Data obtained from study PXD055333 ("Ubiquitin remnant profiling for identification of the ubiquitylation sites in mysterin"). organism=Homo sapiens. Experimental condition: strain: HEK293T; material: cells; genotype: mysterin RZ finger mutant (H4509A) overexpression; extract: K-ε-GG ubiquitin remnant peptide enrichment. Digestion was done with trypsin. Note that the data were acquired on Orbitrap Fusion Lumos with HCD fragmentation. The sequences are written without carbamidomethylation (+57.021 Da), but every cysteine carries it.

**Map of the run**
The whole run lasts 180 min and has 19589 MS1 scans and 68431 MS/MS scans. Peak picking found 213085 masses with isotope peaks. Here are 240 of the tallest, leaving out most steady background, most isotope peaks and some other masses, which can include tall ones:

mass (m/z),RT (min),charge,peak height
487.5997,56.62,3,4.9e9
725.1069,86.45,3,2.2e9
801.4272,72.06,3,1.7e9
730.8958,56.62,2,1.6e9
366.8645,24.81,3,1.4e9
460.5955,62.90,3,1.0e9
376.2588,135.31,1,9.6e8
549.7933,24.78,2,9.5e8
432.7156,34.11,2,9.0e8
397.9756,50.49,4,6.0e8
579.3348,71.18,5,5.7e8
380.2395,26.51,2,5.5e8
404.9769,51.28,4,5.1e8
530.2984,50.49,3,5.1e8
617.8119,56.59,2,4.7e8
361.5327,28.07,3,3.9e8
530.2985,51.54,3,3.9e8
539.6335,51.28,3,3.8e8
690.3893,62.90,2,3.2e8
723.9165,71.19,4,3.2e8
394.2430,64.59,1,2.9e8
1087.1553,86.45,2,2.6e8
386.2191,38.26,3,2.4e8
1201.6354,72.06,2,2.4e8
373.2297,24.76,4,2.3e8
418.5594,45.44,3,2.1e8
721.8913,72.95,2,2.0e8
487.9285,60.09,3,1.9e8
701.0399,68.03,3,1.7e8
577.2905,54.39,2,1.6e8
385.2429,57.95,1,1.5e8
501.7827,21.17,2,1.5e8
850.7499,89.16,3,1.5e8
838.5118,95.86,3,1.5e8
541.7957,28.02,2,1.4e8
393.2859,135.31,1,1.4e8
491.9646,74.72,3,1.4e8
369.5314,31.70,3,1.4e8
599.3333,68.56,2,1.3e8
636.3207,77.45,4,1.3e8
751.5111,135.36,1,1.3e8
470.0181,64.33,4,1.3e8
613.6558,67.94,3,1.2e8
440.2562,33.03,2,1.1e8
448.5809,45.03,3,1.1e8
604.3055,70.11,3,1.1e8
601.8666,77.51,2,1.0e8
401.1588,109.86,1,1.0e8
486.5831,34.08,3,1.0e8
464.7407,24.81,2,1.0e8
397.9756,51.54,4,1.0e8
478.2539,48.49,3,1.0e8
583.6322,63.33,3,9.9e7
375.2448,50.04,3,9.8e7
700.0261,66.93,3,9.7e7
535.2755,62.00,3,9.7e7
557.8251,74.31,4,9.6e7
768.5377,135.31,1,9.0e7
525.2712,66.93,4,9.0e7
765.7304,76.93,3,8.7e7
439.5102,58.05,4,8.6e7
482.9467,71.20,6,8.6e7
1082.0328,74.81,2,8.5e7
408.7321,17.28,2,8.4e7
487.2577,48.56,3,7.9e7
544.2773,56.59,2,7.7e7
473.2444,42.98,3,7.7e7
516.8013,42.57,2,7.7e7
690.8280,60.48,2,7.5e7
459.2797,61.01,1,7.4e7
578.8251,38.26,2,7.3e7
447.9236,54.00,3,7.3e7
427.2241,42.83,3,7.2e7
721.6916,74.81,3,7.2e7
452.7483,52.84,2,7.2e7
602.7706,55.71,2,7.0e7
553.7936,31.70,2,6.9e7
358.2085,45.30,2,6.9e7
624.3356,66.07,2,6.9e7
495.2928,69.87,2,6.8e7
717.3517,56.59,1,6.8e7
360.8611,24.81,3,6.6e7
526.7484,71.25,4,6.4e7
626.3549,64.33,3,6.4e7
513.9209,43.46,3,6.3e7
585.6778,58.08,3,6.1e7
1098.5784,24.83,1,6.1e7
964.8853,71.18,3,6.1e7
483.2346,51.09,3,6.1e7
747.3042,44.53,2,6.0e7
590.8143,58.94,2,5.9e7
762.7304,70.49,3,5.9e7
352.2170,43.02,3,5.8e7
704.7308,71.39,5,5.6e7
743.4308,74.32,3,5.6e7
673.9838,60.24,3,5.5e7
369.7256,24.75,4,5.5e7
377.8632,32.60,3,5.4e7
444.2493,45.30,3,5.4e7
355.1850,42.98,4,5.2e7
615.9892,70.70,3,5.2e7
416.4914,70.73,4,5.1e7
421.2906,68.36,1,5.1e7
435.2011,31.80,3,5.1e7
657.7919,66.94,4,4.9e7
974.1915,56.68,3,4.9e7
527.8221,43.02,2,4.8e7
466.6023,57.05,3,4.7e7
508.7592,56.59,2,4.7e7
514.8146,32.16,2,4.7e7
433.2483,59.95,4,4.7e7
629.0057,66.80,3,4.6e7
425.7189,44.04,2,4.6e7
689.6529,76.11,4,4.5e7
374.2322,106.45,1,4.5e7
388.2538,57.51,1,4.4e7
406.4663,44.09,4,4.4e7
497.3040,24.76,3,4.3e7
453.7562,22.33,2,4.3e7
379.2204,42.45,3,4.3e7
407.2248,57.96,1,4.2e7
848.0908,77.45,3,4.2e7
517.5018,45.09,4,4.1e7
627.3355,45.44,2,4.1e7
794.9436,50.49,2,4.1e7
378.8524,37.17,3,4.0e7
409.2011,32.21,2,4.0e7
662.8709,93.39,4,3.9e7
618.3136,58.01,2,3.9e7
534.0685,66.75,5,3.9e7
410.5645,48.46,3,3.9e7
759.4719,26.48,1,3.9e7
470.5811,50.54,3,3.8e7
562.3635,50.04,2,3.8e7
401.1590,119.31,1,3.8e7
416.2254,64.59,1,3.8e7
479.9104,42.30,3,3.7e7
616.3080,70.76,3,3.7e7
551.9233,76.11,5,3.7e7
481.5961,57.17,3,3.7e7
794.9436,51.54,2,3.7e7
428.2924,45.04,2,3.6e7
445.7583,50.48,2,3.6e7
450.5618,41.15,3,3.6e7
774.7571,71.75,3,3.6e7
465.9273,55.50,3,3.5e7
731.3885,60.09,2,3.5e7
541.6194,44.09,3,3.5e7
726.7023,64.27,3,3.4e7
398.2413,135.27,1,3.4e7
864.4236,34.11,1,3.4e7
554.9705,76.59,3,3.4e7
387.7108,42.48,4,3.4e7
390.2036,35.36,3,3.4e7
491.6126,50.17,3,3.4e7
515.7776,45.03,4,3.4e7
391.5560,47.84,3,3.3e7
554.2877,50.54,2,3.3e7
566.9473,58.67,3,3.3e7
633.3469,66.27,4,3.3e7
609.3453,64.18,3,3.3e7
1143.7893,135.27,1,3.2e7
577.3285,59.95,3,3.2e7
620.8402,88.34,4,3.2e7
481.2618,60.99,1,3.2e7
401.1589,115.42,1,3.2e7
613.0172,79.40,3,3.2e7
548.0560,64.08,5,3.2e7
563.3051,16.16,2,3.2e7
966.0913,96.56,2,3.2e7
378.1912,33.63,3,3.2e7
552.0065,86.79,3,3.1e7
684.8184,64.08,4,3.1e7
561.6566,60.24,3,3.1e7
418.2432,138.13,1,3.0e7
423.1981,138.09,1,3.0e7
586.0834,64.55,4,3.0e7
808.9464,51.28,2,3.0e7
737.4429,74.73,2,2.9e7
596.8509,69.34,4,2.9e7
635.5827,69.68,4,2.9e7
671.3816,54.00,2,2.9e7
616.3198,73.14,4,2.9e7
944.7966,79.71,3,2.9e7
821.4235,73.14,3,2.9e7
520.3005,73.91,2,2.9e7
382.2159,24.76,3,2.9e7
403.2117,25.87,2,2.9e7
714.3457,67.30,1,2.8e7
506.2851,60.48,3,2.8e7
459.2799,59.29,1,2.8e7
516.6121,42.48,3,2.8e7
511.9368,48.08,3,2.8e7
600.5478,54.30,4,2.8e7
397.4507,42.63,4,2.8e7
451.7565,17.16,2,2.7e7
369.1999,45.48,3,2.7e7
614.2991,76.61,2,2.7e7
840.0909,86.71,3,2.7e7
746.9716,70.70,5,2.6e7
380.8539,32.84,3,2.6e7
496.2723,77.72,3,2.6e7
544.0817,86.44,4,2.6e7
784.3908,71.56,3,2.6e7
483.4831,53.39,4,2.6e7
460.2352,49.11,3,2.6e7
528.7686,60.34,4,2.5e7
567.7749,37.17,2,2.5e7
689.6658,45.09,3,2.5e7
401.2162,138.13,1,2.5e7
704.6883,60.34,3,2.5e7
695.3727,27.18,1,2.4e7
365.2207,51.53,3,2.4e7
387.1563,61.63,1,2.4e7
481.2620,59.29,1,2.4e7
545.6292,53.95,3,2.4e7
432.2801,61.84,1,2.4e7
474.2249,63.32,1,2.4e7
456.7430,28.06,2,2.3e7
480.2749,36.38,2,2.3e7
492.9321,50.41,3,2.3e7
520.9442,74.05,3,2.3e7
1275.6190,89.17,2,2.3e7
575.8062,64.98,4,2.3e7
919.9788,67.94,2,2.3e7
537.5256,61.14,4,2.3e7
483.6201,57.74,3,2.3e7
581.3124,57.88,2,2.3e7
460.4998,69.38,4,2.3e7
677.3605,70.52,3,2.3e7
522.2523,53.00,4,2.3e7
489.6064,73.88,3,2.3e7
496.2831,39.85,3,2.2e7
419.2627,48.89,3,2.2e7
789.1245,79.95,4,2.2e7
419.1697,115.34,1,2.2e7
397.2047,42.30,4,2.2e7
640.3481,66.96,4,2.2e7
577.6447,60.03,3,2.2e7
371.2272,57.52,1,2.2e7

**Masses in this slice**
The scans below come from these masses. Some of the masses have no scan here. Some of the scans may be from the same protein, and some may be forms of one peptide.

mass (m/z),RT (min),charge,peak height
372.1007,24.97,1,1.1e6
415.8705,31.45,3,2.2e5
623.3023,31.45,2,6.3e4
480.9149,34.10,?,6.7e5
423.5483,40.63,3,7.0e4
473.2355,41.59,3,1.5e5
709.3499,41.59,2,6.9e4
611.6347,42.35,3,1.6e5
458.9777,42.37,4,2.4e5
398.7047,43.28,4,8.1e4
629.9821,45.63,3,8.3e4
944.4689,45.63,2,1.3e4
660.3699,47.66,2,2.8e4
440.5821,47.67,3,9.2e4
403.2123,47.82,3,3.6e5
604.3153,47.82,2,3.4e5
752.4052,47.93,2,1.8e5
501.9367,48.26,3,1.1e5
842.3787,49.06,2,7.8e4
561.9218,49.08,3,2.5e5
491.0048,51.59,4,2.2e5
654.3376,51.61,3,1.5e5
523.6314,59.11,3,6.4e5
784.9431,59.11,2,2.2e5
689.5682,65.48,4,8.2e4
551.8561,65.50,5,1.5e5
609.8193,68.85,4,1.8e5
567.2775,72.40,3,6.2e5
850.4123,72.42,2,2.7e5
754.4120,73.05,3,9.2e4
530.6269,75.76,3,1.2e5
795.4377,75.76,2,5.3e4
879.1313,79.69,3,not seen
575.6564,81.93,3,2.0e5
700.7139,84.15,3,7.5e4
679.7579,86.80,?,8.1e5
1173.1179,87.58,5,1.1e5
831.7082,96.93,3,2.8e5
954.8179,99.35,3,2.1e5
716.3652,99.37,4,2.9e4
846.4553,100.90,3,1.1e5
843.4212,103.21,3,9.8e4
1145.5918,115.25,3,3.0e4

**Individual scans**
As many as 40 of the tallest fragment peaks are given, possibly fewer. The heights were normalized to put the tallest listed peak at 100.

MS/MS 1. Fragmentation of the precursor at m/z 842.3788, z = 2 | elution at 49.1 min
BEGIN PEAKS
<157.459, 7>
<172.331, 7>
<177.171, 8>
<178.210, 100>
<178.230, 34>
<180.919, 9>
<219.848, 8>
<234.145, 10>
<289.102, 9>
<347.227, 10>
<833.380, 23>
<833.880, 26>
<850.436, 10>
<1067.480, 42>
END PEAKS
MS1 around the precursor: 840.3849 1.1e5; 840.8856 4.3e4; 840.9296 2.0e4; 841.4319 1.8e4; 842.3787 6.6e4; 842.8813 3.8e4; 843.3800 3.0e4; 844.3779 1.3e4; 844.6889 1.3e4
Potential peptides:
1) QDMK[+114.0429]GCMTAAEISK, highly likely
From: ADP-ribosylation factor-like protein 5B (ARL5B, Q96KC2)
Peak identities:
1067.480 → y10
833.880 → prec-17^2+
833.380 → prec-18^2+
850.436 → y8
234.145 → y2
347.227 → y3

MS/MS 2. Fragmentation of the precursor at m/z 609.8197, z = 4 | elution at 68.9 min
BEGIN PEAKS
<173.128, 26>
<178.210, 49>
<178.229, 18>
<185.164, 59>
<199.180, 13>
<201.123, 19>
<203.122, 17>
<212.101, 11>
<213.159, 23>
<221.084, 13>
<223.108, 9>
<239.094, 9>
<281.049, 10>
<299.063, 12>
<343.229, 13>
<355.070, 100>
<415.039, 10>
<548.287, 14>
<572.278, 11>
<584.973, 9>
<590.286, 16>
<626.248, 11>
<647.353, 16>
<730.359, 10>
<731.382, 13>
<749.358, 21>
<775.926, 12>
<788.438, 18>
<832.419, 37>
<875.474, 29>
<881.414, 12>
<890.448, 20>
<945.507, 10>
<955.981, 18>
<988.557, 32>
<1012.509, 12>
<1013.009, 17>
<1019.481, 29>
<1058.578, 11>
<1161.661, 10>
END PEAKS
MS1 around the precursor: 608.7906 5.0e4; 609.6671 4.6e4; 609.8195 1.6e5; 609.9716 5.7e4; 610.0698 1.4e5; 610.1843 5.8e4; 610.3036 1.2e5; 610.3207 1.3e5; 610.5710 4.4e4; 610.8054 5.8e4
Potential peptides:
1) LVEALCAEHQINLIK[+114.0429]VDDNK, highly likely
From: Small ribosomal subunit protein eS12 (RPS12, P25398)
Peak identities:
185.164 → a2
832.419 → y6
213.159 → b2
955.981 → y15^2+
1013.009 → y16^2+ M+1
590.286 → y5
775.926 → y12^2+
1012.509 → y16^2+
572.278 → y5-18
1058.578 → y8
945.507 → y7

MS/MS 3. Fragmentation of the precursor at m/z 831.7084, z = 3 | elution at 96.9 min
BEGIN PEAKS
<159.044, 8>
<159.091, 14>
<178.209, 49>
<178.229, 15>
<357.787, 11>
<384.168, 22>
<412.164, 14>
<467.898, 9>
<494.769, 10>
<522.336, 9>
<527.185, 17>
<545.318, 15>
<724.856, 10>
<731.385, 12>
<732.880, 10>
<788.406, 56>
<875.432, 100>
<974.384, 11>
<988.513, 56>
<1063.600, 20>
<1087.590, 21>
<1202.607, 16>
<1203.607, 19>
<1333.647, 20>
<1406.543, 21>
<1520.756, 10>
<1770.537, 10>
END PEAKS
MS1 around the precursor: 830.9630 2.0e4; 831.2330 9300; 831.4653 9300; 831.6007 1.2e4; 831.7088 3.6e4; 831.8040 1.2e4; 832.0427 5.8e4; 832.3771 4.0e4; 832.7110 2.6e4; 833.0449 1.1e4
Potential peptides:
1) EGGWDSVQDWMDVLSGGEK[+114.0429]QR, highly likely
From: ATP-binding cassette sub-family D member 3 (ABCD3, P28288)
Peak identities:
875.432 → y7
788.406 → y6
988.513 → y8
1087.590 → y9
1406.543 → b12
1333.647 → y11
1203.607 → y10 M+1
527.185 → b5-18
1202.607 → y10
545.318 → y3
412.164 → b4-18
159.091 → immonium W
731.385 → y5
974.384 → b9
494.769 → y8^2+

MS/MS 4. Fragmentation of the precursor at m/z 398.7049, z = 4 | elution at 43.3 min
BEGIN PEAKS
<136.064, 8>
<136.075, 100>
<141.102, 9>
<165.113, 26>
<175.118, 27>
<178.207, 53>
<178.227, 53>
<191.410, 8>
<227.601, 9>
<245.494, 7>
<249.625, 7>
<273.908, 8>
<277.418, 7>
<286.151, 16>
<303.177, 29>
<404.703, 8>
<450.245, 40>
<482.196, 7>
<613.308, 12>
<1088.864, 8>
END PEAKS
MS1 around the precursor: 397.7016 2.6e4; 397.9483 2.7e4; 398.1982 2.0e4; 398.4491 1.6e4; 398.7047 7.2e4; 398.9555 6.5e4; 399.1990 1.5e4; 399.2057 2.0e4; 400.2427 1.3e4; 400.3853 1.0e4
Potential peptides:
1) SQHEK[+114.0429]AALYFQR, highly likely
From: Cell division cycle protein 23 homolog (CDC23, Q9UJX2)
Peak identities:
136.075 → immonium Y
450.245 → y3
303.177 → y2
175.118 → y1
286.151 → y2-17
613.308 → y4
482.196 → b4

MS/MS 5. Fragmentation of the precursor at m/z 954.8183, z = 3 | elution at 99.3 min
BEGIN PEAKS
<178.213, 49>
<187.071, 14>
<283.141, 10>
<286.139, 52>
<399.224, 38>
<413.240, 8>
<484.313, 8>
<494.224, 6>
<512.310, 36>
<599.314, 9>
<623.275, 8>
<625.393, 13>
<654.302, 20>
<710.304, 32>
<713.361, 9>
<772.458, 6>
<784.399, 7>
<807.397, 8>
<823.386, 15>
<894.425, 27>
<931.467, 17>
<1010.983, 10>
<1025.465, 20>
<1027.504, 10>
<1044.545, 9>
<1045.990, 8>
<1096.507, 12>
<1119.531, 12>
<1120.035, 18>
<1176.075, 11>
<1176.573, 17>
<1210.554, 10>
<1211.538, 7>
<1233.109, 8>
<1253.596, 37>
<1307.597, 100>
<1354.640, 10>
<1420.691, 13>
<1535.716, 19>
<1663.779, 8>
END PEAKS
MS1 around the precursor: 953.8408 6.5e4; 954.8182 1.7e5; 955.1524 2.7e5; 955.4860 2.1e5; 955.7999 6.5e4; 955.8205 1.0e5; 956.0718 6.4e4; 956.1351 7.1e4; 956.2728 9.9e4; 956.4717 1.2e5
Potential peptides:
1) DAVLLLFANK[+114.0429]QDLPNAMAISEMTDK, almost certain
From: ADP-ribosylation factor 4 (ARF4, P18085)
Peak identities:
1307.597 → y12
286.139 → b3
399.224 → b4
512.310 → b5
710.304 → y6
894.425 → y8
654.302 → y12^2+
1025.465 → y9
1535.716 → y14
1120.035 → y19^2+ M+1
1176.573 → y20^2+ M+1
823.386 → y7
187.071 → b2
625.393 → b6
1420.691 → y13
1096.507 → y10
1119.531 → y19^2+
1176.075 → y20^2+
283.141 → internal PNA
1210.554 → y11
599.314 → internal K[+114.0429]QDL
713.361 → b12-17^2+
623.275 → y5
1045.990 → y18^2+
1663.779 → y15
484.313 → a5
494.224 → y4
772.458 → b7

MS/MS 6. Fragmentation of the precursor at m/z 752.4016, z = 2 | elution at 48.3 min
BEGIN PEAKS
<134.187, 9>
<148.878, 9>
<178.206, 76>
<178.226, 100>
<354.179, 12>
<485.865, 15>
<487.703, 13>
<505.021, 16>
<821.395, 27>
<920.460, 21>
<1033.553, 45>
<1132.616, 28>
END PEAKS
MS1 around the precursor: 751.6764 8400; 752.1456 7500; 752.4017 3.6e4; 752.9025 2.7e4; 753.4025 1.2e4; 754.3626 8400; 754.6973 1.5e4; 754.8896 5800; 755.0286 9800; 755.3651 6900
Potential peptides:
1) EK[+114.0429]VLVTTNVCAR, highly likely
From: ATP-dependent RNA helicase DDX19A (DDX19A, Q9NUU7) (or a close relative)
Peak identities:
1033.553 → y9
1132.616 → y10
821.395 → y7
920.460 → y8
354.179 → b2-18

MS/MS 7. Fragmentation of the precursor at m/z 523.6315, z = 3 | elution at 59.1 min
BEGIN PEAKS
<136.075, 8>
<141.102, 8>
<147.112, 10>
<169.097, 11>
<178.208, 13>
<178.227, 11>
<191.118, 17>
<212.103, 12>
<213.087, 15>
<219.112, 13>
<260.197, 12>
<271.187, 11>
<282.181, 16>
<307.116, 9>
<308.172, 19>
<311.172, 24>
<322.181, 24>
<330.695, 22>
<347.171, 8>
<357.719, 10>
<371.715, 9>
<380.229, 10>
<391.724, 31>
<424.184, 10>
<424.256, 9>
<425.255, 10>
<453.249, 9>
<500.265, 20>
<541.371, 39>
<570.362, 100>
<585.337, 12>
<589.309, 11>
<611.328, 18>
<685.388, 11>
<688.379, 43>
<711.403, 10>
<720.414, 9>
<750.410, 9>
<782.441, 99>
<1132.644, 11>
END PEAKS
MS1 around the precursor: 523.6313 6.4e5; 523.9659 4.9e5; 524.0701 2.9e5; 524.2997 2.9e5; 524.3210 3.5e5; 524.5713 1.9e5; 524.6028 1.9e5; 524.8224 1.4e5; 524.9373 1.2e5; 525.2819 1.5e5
Potential peptides:
1) FAQK[+114.0429]VVPDPNVIK, almost certain
From: ATP-dependent RNA helicase DDX19A (DDX19A, Q9NUU7) (or a close relative)
Peak identities:
570.362 → y5
782.441 → y7
688.379 → b5
391.724 → y7^2+
311.172 → internal PNV
500.265 → b8^2+
191.118 → a2
213.087 → internal PD
219.112 → b2
212.103 → internal PN
260.197 → y2
685.388 → y6
589.309 → b4
147.112 → y1
711.403 → y12^2+
424.184 → internal PDPN
424.256 → internal PNVI
347.171 → b3

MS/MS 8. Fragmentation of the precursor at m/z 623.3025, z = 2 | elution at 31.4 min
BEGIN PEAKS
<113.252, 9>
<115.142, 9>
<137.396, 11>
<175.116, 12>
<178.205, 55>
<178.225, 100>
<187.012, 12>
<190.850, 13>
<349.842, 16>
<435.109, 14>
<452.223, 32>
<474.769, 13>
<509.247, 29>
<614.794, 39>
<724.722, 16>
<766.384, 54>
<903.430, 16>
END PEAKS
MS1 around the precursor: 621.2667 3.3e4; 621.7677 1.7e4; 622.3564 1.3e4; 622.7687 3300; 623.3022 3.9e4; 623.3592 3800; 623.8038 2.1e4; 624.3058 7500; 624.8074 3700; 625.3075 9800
Potential peptides:
1) DLNHGK[+114.0429]YER, almost certain
From: ATP-binding cassette sub-family D member 3 (ABCD3, P28288)
Peak identities:
766.384 → y5
614.794 → prec-17^2+
452.223 → y6^2+
509.247 → y7^2+
903.430 → y6
175.116 → y1

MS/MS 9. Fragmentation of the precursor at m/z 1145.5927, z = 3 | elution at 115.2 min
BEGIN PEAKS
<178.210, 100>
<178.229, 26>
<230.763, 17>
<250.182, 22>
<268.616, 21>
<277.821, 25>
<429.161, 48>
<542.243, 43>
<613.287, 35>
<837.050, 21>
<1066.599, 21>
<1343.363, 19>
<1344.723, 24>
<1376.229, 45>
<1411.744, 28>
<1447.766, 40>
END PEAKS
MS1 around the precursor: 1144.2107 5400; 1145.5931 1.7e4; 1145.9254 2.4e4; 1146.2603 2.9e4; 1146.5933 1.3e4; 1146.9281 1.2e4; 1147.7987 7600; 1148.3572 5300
Potential peptides:
1) [+42.0106]-AEEGIAAGGVM[+15.9949]DVNTALQEVLK[+114.0429]TALIHDGLAR, about even
From: Small ribosomal subunit protein eS12 (RPS12, P25398), if the peptide is right
Peak identities:
429.161 → b4
1376.229 → y25^2+
542.243 → b5
613.287 → b6
1411.744 → y26^2+
1066.599 → y10

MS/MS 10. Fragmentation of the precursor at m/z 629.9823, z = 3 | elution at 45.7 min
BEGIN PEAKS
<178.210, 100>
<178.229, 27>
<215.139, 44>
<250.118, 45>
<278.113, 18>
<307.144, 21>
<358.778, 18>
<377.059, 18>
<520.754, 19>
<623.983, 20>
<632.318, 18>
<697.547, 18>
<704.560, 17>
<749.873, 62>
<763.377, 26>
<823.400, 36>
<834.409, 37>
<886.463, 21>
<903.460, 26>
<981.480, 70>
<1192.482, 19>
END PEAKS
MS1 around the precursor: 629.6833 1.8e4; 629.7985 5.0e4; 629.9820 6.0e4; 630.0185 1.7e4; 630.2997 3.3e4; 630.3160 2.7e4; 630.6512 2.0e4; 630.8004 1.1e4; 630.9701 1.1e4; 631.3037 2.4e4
Potential peptides:
1) ELFSEK[+114.0429]HASLQNSQR, highly likely
From: Gem-associated protein 5 (GEMIN5, Q8TEQ6)
Peak identities:
749.873 → b12^2+
215.139 → a2
823.400 → y13^2+
903.460 → y8
623.983 → prec-18^3+
632.318 → y5

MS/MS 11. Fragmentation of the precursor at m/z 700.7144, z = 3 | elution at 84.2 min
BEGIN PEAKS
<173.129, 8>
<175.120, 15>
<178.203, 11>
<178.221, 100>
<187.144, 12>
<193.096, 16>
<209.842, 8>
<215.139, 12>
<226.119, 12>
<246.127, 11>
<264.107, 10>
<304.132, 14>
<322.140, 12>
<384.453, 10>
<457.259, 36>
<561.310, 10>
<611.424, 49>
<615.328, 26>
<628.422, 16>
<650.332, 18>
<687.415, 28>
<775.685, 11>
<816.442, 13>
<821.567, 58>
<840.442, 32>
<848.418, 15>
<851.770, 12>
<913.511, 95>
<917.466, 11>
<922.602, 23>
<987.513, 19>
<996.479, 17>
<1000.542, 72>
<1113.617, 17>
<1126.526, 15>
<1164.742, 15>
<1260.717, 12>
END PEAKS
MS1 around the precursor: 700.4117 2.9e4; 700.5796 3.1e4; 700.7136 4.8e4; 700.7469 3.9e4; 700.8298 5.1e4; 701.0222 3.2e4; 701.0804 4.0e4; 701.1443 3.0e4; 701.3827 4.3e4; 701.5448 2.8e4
Potential peptides:
1) AK[+114.0429]LGMPQFLSPEAQSLLR, highly likely
From: Ribosomal protein S6 kinase alpha-3 (RPS6KA3, P51812)
Peak identities:
913.511 → y8
1000.542 → y9
457.259 → y8^2+
840.442 → b7
687.415 → y6
615.328 → b5
987.513 → b8
1113.617 → y10
175.120 → y1
226.119 → internal PQ

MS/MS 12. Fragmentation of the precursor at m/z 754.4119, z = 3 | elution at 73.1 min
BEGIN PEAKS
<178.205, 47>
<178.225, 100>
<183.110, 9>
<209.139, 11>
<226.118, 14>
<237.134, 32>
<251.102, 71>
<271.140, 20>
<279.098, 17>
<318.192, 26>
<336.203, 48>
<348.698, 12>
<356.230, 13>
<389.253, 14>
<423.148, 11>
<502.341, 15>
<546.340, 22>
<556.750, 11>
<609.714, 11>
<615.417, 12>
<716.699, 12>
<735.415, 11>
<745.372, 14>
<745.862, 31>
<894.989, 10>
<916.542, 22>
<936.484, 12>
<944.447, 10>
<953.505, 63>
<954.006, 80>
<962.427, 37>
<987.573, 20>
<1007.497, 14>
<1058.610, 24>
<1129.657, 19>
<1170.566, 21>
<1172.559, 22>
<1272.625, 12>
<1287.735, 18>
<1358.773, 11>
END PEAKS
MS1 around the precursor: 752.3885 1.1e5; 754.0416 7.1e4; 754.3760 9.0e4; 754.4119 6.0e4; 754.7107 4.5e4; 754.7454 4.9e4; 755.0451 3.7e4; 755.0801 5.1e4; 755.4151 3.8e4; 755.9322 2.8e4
Potential peptides:
1) LK[+114.0429]PQLLQGVYAMGFNRPSK, about even
From: ATP-dependent RNA helicase DDX19A (DDX19A, Q9NUU7) (or a close relative), if the peptide is right
Peak identities:
954.006 → y17^2+ M+1
953.505 → y17^2+
546.340 → b9^2+
1170.566 → y10
1007.497 → y9
356.230 → b2
936.484 → y8

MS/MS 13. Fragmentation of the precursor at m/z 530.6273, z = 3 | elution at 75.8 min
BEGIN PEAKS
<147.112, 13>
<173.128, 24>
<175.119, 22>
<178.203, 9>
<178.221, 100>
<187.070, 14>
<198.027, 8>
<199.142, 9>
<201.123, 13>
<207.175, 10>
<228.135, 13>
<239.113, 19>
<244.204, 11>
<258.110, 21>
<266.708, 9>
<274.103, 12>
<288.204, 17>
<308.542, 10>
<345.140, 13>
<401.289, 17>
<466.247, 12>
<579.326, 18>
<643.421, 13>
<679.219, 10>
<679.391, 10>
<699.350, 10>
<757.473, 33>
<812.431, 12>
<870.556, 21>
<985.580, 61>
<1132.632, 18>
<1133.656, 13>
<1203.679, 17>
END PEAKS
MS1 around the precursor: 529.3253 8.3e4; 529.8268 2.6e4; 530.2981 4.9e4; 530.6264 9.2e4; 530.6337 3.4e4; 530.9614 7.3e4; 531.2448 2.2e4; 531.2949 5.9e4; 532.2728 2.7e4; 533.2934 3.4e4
Potential peptides:
1) LSGEAFDINK[+114.0429]LIR, almost certain
From: Gem-associated protein 5 (GEMIN5, Q8TEQ6)
Peak identities:
985.580 → y7
757.473 → y5
173.128 → a2
175.119 → y1
258.110 → internal GEA
870.556 → y6
1132.632 → y8
1203.679 → y9
401.289 → y3
288.204 → y2
187.070 → internal GE
228.135 → internal IN
345.140 → internal SGEA
201.123 → b2
643.421 → y4
274.103 → internal SGE

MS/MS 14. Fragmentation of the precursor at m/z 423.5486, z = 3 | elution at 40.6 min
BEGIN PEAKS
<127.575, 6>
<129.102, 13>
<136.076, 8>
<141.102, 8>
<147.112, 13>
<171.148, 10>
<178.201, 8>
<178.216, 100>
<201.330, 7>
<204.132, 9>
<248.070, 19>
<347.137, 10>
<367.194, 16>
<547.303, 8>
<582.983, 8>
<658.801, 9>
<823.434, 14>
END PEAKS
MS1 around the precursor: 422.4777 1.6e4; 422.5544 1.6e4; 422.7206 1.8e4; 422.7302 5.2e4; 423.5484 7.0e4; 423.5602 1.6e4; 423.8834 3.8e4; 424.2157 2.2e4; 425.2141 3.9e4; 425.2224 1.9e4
Potential peptides:
1) SCVVVK[+114.0429]DYGK, almost certain
From: Small ribosomal subunit protein eS12 (RPS12, P25398)
Peak identities:
248.070 → b2
367.194 → y3
823.434 → y6
147.112 → y1
129.102 → y1-18
347.137 → b3
204.132 → y2
136.076 → immonium Y

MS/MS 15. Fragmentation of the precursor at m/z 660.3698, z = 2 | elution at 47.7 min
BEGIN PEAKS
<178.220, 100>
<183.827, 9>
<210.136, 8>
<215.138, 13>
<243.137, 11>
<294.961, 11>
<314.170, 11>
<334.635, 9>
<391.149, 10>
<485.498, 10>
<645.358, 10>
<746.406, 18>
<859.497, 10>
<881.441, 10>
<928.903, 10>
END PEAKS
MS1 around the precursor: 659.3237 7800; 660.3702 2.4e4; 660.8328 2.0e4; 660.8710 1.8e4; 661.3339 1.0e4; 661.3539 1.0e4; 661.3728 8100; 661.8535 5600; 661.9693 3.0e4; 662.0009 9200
Potential peptides:
1) LEAFLTQK[+114.0429]QK, highly likely
From: Dual specificity mitogen-activated protein kinase kinase 1 (MAP2K1, Q02750)
Peak identities:
746.406 → y5
215.138 → a2
314.170 → b3
243.137 → b2
859.497 → y6
645.358 → y4

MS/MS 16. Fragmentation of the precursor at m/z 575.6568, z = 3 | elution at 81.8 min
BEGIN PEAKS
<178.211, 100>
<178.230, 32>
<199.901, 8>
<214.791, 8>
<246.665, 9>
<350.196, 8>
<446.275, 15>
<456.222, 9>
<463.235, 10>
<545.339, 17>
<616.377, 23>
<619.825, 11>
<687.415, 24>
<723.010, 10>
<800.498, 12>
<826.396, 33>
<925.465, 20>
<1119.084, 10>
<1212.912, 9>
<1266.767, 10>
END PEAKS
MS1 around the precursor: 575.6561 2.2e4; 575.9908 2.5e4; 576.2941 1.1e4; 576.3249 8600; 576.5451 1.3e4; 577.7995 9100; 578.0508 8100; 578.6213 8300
Potential peptides:
1) SPVEVAQDVLAAVGK[+114.0429]K, highly likely
From: Dehydrogenase/reductase SDR family member 7B (DHRS7B, Q6IAN0)
Peak identities:
826.396 → b8
687.415 → y6
616.377 → y5
925.465 → b9
545.339 → y4
446.275 → y3
800.498 → y7

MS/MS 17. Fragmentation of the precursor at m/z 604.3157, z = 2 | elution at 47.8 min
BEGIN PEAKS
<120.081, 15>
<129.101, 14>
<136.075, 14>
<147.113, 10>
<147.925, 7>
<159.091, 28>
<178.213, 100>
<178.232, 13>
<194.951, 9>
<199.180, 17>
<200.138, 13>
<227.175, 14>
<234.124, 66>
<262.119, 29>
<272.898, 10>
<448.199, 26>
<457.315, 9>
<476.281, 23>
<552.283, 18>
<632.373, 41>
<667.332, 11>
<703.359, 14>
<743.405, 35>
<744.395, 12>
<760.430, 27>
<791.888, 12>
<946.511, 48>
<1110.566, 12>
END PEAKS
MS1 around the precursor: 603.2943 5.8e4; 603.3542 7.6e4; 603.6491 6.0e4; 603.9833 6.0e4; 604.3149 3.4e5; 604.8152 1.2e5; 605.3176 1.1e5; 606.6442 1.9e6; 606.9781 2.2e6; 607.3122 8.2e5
Potential peptides:
1) NFWQGVK[+114.0429]SK, almost certain
From: Gem-associated protein 5 (GEMIN5, Q8TEQ6)
Peak identities:
234.124 → a2
946.511 → y7
632.373 → y5
743.405 → y6-17
262.119 → b2
159.091 → immonium W
760.430 → y6
448.199 → b3
476.281 → y3
120.081 → immonium F
129.101 → y1-18
147.113 → y1

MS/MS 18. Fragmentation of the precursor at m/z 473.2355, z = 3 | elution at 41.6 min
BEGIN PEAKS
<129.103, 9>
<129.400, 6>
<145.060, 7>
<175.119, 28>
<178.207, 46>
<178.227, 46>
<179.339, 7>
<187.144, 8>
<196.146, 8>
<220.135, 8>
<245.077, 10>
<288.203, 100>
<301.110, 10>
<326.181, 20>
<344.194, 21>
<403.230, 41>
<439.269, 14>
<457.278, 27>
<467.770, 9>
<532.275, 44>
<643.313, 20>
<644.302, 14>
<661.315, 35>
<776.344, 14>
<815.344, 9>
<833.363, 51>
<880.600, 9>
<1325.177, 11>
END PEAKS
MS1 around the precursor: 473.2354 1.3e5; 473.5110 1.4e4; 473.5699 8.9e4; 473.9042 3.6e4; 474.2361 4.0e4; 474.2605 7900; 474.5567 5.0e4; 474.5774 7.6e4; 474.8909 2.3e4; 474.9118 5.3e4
Potential peptides:
1) K[+114.0429]TIQGDEEDLR, almost certain
From: Alpha-soluble NSF attachment protein (NAPA, P54920)
Peak identities:
288.203 → y2
833.363 → y7
532.275 → y4
403.230 → y3
661.315 → y5
175.119 → y1
457.278 → b3
344.194 → b2
326.181 → b2-18
439.269 → b3-18
776.344 → y6
245.077 → internal DE
220.135 → b3-18^2+

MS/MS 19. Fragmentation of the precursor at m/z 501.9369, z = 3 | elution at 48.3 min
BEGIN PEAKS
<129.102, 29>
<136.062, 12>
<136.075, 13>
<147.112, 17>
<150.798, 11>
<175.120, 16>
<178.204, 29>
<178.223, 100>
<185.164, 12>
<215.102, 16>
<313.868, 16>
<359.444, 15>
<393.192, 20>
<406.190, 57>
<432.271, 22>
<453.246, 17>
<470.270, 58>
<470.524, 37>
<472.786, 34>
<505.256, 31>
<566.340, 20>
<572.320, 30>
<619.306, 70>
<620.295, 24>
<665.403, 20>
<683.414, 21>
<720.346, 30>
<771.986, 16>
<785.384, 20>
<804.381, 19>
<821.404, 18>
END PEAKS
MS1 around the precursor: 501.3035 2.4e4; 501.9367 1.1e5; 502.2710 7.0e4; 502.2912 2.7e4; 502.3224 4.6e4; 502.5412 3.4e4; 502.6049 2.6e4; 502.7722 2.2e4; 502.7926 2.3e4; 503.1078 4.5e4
Potential peptides:
1) EK[+114.0429]VLVTTNVCAR, almost certain
From: ATP-dependent RNA helicase DDX19A (DDX19A, Q9NUU7) (or a close relative)
Peak identities:
619.306 → y5
406.190 → y3
505.256 → y4
720.346 → y6
683.414 → b5
566.340 → b4-18
665.403 → b5-18
804.381 → y7-17
821.404 → y7
453.246 → b3-18
175.120 → y1

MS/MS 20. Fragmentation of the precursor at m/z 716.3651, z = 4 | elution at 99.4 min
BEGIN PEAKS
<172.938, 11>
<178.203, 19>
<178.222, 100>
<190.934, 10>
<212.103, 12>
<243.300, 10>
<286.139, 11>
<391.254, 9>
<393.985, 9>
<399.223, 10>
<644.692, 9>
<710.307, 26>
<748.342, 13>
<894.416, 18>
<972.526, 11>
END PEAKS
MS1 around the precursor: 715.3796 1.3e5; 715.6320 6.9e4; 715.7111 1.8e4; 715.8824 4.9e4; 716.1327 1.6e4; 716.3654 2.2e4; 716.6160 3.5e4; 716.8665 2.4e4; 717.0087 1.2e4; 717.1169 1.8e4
The same neutral mass as scan 5, at another charge and at about the same time. Shared peaks include scan 5's b3, b4, y6 and y8.
Potential peptides:
1) DAVLLLFANK[+114.0429]QDLPNAMAISEMTDK, about even
From: ADP-ribosylation factor 4 (ARF4, P18085), if the peptide is right
Peak identities:
710.307 → y6
894.416 → y8
286.139 → b3
399.223 → b4

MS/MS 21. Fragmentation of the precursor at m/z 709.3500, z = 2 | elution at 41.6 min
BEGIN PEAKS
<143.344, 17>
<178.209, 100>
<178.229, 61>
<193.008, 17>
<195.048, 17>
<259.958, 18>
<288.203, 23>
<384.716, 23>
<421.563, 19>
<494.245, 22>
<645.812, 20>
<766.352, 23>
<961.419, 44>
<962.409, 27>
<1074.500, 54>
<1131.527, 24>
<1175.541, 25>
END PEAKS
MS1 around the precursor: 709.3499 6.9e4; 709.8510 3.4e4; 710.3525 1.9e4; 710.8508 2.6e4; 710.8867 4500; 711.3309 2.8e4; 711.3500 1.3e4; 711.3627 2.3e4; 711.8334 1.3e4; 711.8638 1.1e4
Potential peptides:
1) K[+114.0429]TIQGDEEDLR, highly likely
From: Alpha-soluble NSF attachment protein (NAPA, P54920)
Peak identities:
1074.500 → y9
961.419 → y8
1175.541 → y10
288.203 → y2

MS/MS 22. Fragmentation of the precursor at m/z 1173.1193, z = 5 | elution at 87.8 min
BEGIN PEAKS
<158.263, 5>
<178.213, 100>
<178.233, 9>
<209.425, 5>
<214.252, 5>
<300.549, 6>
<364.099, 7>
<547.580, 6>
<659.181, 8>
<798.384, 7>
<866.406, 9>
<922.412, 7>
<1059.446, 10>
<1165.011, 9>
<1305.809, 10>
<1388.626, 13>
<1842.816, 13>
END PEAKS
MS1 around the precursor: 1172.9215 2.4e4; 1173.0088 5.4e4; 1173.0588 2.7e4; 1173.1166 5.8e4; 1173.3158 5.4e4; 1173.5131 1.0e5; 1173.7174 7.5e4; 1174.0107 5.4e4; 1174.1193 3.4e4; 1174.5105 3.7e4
Potential peptides: unidentified

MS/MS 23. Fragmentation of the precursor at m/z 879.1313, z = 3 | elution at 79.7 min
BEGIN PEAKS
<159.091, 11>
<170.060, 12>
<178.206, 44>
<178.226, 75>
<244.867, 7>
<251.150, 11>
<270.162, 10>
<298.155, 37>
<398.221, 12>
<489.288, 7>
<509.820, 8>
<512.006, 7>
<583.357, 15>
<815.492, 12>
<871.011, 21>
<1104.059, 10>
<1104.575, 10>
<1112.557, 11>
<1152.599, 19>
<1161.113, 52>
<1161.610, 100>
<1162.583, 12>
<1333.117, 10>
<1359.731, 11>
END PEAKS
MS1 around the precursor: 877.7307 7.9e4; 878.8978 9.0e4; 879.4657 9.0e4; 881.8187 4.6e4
Potential peptides: unknown

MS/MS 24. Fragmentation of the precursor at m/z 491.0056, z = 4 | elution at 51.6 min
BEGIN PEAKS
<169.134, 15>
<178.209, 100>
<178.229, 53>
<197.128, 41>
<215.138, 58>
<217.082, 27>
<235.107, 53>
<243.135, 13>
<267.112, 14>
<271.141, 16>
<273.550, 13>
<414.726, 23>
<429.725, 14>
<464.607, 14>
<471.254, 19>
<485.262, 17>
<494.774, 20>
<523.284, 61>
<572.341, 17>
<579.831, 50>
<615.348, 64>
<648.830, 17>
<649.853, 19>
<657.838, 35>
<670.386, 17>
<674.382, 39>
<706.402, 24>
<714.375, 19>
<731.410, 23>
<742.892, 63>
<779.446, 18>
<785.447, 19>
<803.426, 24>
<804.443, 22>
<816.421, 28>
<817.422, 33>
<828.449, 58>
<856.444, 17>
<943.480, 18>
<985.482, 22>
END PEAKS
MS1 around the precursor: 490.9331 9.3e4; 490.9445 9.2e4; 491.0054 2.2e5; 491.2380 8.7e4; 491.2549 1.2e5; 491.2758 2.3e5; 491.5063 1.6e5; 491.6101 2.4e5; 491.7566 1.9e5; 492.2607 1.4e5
Potential peptides:
1) LTDFGLSK[+114.0429]ESIDHEKK, highly likely
From: Ribosomal protein S6 kinase alpha-3 (RPS6KA3, P51812)
Peak identities:
742.892 → y12^2+
215.138 → b2
197.128 → b2-18
657.838 → y10^2+
816.421 → y13^2+
985.482 → y8
714.375 → y11^2+
856.444 → y7
648.830 → y10-18^2+

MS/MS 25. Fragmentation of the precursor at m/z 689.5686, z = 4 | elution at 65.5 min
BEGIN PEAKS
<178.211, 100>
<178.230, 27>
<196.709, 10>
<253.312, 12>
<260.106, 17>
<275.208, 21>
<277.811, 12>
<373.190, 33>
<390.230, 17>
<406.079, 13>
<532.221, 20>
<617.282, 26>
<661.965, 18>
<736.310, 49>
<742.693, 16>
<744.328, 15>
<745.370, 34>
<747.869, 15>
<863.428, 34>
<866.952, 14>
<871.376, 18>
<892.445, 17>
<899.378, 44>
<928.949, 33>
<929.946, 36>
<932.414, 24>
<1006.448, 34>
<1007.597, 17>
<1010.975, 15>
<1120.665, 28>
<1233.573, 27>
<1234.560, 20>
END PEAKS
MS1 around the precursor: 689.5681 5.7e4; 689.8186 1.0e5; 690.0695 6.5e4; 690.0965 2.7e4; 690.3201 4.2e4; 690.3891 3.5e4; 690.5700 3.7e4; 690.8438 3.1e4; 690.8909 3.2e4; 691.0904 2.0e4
Potential peptides:
1) DREMFGYMK[+114.0429]LHPEDFPEEDKK, highly likely
From: NADH dehydrogenase [ubiquinone] 1 subunit C2 (NDUFC2, O95298)
Peak identities:
736.310 → b6
899.378 → b7
745.370 → y6
863.428 → y13^2+
373.190 → y6^2+
928.949 → y14^2+
1233.573 → y10
617.282 → y10^2+
932.414 → b14^2+
275.208 → y2
532.221 → b4
871.376 → a7
892.445 → y7

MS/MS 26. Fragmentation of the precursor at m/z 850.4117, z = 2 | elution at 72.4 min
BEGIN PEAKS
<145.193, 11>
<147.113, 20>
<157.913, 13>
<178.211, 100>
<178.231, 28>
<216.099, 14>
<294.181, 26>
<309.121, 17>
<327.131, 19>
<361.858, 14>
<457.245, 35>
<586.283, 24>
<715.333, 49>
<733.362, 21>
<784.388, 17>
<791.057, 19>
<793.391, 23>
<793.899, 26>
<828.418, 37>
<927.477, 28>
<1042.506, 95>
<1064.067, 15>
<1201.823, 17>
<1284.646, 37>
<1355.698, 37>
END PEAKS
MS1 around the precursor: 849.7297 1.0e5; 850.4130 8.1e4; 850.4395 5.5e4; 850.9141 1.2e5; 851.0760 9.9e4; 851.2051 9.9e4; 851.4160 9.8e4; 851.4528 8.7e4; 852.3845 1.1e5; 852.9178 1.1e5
Potential peptides:
1) ESQAK[+114.0429]DVIEEYFK, almost certain
From: Small ribosomal subunit protein eS12 (RPS12, P25398)
Peak identities:
1042.506 → y8
715.333 → y5
828.418 → y6
1284.646 → y9
1355.698 → y10
457.245 → y3
927.477 → y7
294.181 → y2
586.283 → y4
733.362 → y11-18^2+
147.113 → y1
327.131 → b3-18
216.099 → internal SQ

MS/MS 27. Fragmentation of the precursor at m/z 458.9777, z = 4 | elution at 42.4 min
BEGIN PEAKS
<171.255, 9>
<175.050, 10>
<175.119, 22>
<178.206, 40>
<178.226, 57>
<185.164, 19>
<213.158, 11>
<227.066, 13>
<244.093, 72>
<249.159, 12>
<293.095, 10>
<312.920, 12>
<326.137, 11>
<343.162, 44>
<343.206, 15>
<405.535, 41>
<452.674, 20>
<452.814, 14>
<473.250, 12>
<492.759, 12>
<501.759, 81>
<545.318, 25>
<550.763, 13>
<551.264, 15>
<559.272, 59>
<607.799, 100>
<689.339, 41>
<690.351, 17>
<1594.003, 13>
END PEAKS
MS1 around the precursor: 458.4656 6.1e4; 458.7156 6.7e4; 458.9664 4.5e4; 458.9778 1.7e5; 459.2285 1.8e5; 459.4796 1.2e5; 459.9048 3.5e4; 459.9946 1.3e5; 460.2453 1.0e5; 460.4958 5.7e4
Potential peptides:
1) DQVIYPDGREDQK[+114.0429]R, almost certain
From: ATP-binding cassette sub-family D member 3 (ABCD3, P28288)
Peak identities:
607.799 → y9^2+
501.759 → y7^2+
244.093 → b2
559.272 → y8^2+
343.162 → b3
405.535 → y9^3+
545.318 → y3
175.119 → y1
185.164 → internal VI-28
551.264 → y8-17^2+ M+1
227.066 → b2-17
550.763 → y8-17^2+
473.250 → y6^2+
492.759 → y7-18^2+
326.137 → b3-17
213.158 → internal VI

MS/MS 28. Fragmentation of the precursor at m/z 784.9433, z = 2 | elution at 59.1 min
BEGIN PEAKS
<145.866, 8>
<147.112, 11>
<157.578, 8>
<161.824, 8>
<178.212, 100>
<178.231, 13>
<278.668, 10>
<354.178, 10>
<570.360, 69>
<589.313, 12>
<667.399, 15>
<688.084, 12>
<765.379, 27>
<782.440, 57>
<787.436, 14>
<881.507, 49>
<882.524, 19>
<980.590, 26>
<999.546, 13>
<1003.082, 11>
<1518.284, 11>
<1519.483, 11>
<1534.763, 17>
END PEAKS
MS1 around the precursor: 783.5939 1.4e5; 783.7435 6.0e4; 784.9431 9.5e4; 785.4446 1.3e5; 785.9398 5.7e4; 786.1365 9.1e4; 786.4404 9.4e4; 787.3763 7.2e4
The same neutral mass as scan 7, at another charge and at about the same time. Shared peaks include that scan's b4, y1, y5 and y7.
Potential peptides:
1) FAQK[+114.0429]VVPDPNVIK, highly likely
From: ATP-dependent RNA helicase DDX19A (DDX19A, Q9NUU7) (or a close relative)
Peak identities:
570.360 → y5
782.440 → y7
881.507 → y8
980.590 → y9
787.436 → b6
589.313 → b4
147.112 → y1

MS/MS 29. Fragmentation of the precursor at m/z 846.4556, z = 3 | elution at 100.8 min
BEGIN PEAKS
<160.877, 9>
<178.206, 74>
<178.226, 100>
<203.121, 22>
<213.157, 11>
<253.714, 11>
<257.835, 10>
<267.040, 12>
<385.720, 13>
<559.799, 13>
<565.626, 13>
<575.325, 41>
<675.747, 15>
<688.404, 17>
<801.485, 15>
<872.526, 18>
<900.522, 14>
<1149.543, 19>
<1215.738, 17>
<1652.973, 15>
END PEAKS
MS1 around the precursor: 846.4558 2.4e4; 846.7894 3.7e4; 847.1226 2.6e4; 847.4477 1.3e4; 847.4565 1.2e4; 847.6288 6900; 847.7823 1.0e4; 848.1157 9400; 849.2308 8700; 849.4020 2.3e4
Potential peptides:
1) VMETNYFGPVALTK[+114.0429]ALLPSMIK, highly likely
From: Dehydrogenase/reductase SDR family member 7B (DHRS7B, Q6IAN0)
Peak identities:
575.325 → y5
203.121 → a2
872.526 → y8
688.404 → y6
801.485 → y7
1652.973 → y15
900.522 → y16^2+

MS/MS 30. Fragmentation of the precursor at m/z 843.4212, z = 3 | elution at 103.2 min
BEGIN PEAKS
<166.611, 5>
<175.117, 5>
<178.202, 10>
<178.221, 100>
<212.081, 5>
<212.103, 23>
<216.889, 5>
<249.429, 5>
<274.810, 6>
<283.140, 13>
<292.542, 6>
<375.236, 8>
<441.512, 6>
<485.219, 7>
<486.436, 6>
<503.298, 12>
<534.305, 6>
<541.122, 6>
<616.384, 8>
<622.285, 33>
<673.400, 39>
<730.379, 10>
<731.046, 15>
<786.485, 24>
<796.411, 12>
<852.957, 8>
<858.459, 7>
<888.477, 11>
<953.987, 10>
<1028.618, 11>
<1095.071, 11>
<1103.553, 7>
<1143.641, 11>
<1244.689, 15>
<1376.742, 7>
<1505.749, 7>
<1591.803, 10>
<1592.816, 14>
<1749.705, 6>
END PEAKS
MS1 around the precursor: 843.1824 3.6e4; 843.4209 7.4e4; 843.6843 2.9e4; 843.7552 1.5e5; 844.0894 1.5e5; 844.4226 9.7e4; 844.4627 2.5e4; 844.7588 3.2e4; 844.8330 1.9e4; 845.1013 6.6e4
Potential peptides:
1) [-17.0265]-QDLPNAMAISEMTDK[+114.0429]LGLQSLR, almost certain
From: ADP-ribosylation factor 4 (ARF4, P18085)
Peak identities:
673.400 → y6
622.285 → b6
786.485 → y7
212.103 → internal PN
1244.689 → y10
1592.816 → y13 M+1
283.140 → internal PNA
796.411 → y13^2+
503.298 → y4
1143.641 → y9
888.477 → y15^2+
1028.618 → y8
1095.071 → y19^2+
953.987 → y16^2+
730.379 → y19^3+
1591.803 → y13
375.236 → y3
616.384 → y5
852.957 → y14^2+
485.219 → internal PNAMA
175.117 → y1

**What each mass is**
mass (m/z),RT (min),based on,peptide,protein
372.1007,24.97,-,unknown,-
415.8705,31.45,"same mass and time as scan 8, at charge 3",DLNHGK[+114.0429]YER,ABCD3
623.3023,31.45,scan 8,DLNHGK[+114.0429]YER,ABCD3
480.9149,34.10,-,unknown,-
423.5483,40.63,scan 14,SCVVVK[+114.0429]DYGK,RPS12
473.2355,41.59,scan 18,K[+114.0429]TIQGDEEDLR,NAPA
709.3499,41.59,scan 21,K[+114.0429]TIQGDEEDLR,NAPA
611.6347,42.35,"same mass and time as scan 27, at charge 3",DQVIYPDGREDQK[+114.0429]R,ABCD3
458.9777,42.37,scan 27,DQVIYPDGREDQK[+114.0429]R,ABCD3
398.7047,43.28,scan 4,SQHEK[+114.0429]AALYFQR,CDC23
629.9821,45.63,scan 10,ELFSEK[+114.0429]HASLQNSQR,GEMIN5
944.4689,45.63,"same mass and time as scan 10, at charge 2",ELFSEK[+114.0429]HASLQNSQR,GEMIN5
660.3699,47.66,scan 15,LEAFLTQK[+114.0429]QK,MAP2K1
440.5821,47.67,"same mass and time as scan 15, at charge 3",LEAFLTQK[+114.0429]QK,MAP2K1
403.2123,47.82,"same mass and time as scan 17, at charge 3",NFWQGVK[+114.0429]SK,GEMIN5
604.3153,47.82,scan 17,NFWQGVK[+114.0429]SK,GEMIN5
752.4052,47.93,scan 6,EK[+114.0429]VLVTTNVCAR,DDX19A (or a close relative)
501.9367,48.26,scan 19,EK[+114.0429]VLVTTNVCAR,DDX19A (or a close relative)
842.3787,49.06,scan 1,QDMK[+114.0429]GCMTAAEISK,ARL5B
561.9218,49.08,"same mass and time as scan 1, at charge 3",QDMK[+114.0429]GCMTAAEISK,ARL5B
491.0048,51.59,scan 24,LTDFGLSK[+114.0429]ESIDHEKK,RPS6KA3
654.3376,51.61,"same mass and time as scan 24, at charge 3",LTDFGLSK[+114.0429]ESIDHEKK,RPS6KA3
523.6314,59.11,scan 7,FAQK[+114.0429]VVPDPNVIK,DDX19A (or a close relative)
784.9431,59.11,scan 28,FAQK[+114.0429]VVPDPNVIK,DDX19A (or a close relative)
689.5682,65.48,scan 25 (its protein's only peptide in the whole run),DREMFGYMK[+114.0429]LHPEDFPEEDKK,NDUFC2 (rests on one peptide)
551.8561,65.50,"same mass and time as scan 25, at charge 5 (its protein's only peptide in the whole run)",DREMFGYMK[+114.0429]LHPEDFPEEDKK,NDUFC2 (rests on one peptide)
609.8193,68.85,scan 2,LVEALCAEHQINLIK[+114.0429]VDDNK,RPS12
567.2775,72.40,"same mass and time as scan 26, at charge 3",ESQAK[+114.0429]DVIEEYFK,RPS12
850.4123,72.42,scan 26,ESQAK[+114.0429]DVIEEYFK,RPS12
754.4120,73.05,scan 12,LK[+114.0429]PQLLQGVYAMGFNRPSK (uncertain),"DDX19A (or a close relative), if the peptide is right"
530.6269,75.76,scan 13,LSGEAFDINK[+114.0429]LIR,GEMIN5
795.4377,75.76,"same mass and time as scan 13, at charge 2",LSGEAFDINK[+114.0429]LIR,GEMIN5
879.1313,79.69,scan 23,unknown,-
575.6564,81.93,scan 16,SPVEVAQDVLAAVGK[+114.0429]K,DHRS7B
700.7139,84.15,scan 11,AK[+114.0429]LGMPQFLSPEAQSLLR,RPS6KA3
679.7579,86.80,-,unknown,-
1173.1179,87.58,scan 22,unknown,-
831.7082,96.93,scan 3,EGGWDSVQDWMDVLSGGEK[+114.0429]QR,ABCD3
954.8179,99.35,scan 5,DAVLLLFANK[+114.0429]QDLPNAMAISEMTDK,ARF4
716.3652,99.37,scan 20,DAVLLLFANK[+114.0429]QDLPNAMAISEMTDK (uncertain),"ARF4, if the peptide is right"
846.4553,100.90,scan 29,VMETNYFGPVALTK[+114.0429]ALLPSMIK,DHRS7B
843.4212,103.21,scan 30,[-17.0265]-QDLPNAMAISEMTDK[+114.0429]LGLQSLR,ARF4
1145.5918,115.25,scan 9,[+42.0106]-AEEGIAAGGVM[+15.9949]DVNTALQEVLK[+114.0429]TALIHDGLAR (uncertain),"RPS12, if the peptide is right"

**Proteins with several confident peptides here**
- Scans 2, 14 and 26: 3 peptides of Small ribosomal subunit protein eS12 (RPS12, P25398). These scans cover residues 64-83 and 107-129 of its 132 residues. Scan 9 may belong here too.
- Scans 3, 8 and 27: 3 peptides of ATP-binding cassette sub-family D member 3 (ABCD3, P28288). These scans cover residues 400-408, 521-534 and 558-578 of its 659 residues.
- Scans 5 and 30: 2 peptides of ADP-ribosylation factor 4 (ARF4, P18085). These scans cover residues 118-149 of its 180 residues. Scan 20 may belong here too.
- Scans 6, 7, 19 and 28: 2 peptides of ATP-dependent RNA helicase DDX19A (DDX19A, Q9NUU7). These scans cover residues 283-295 and 383-394 of its 478 residues. Each could also come from a close relative. Scan 12 may belong here too.
- Scans 10, 13 and 17: 3 peptides of Gem-associated protein 5 (GEMIN5, Q8TEQ6). These scans cover residues 420-428, 515-527 and 1358-1372 of its 1508 residues.
- Scans 11 and 24: 2 peptides of Ribosomal protein S6 kinase alpha-3 (RPS6KA3, P51812). These scans cover residues 209-224 and 283-300 of its 740 residues.
- Scans 16 and 29: 2 peptides of Dehydrogenase/reductase SDR family member 7B (DHRS7B, Q6IAN0). These scans cover residues 162-183 and 268-283 of its 325 residues.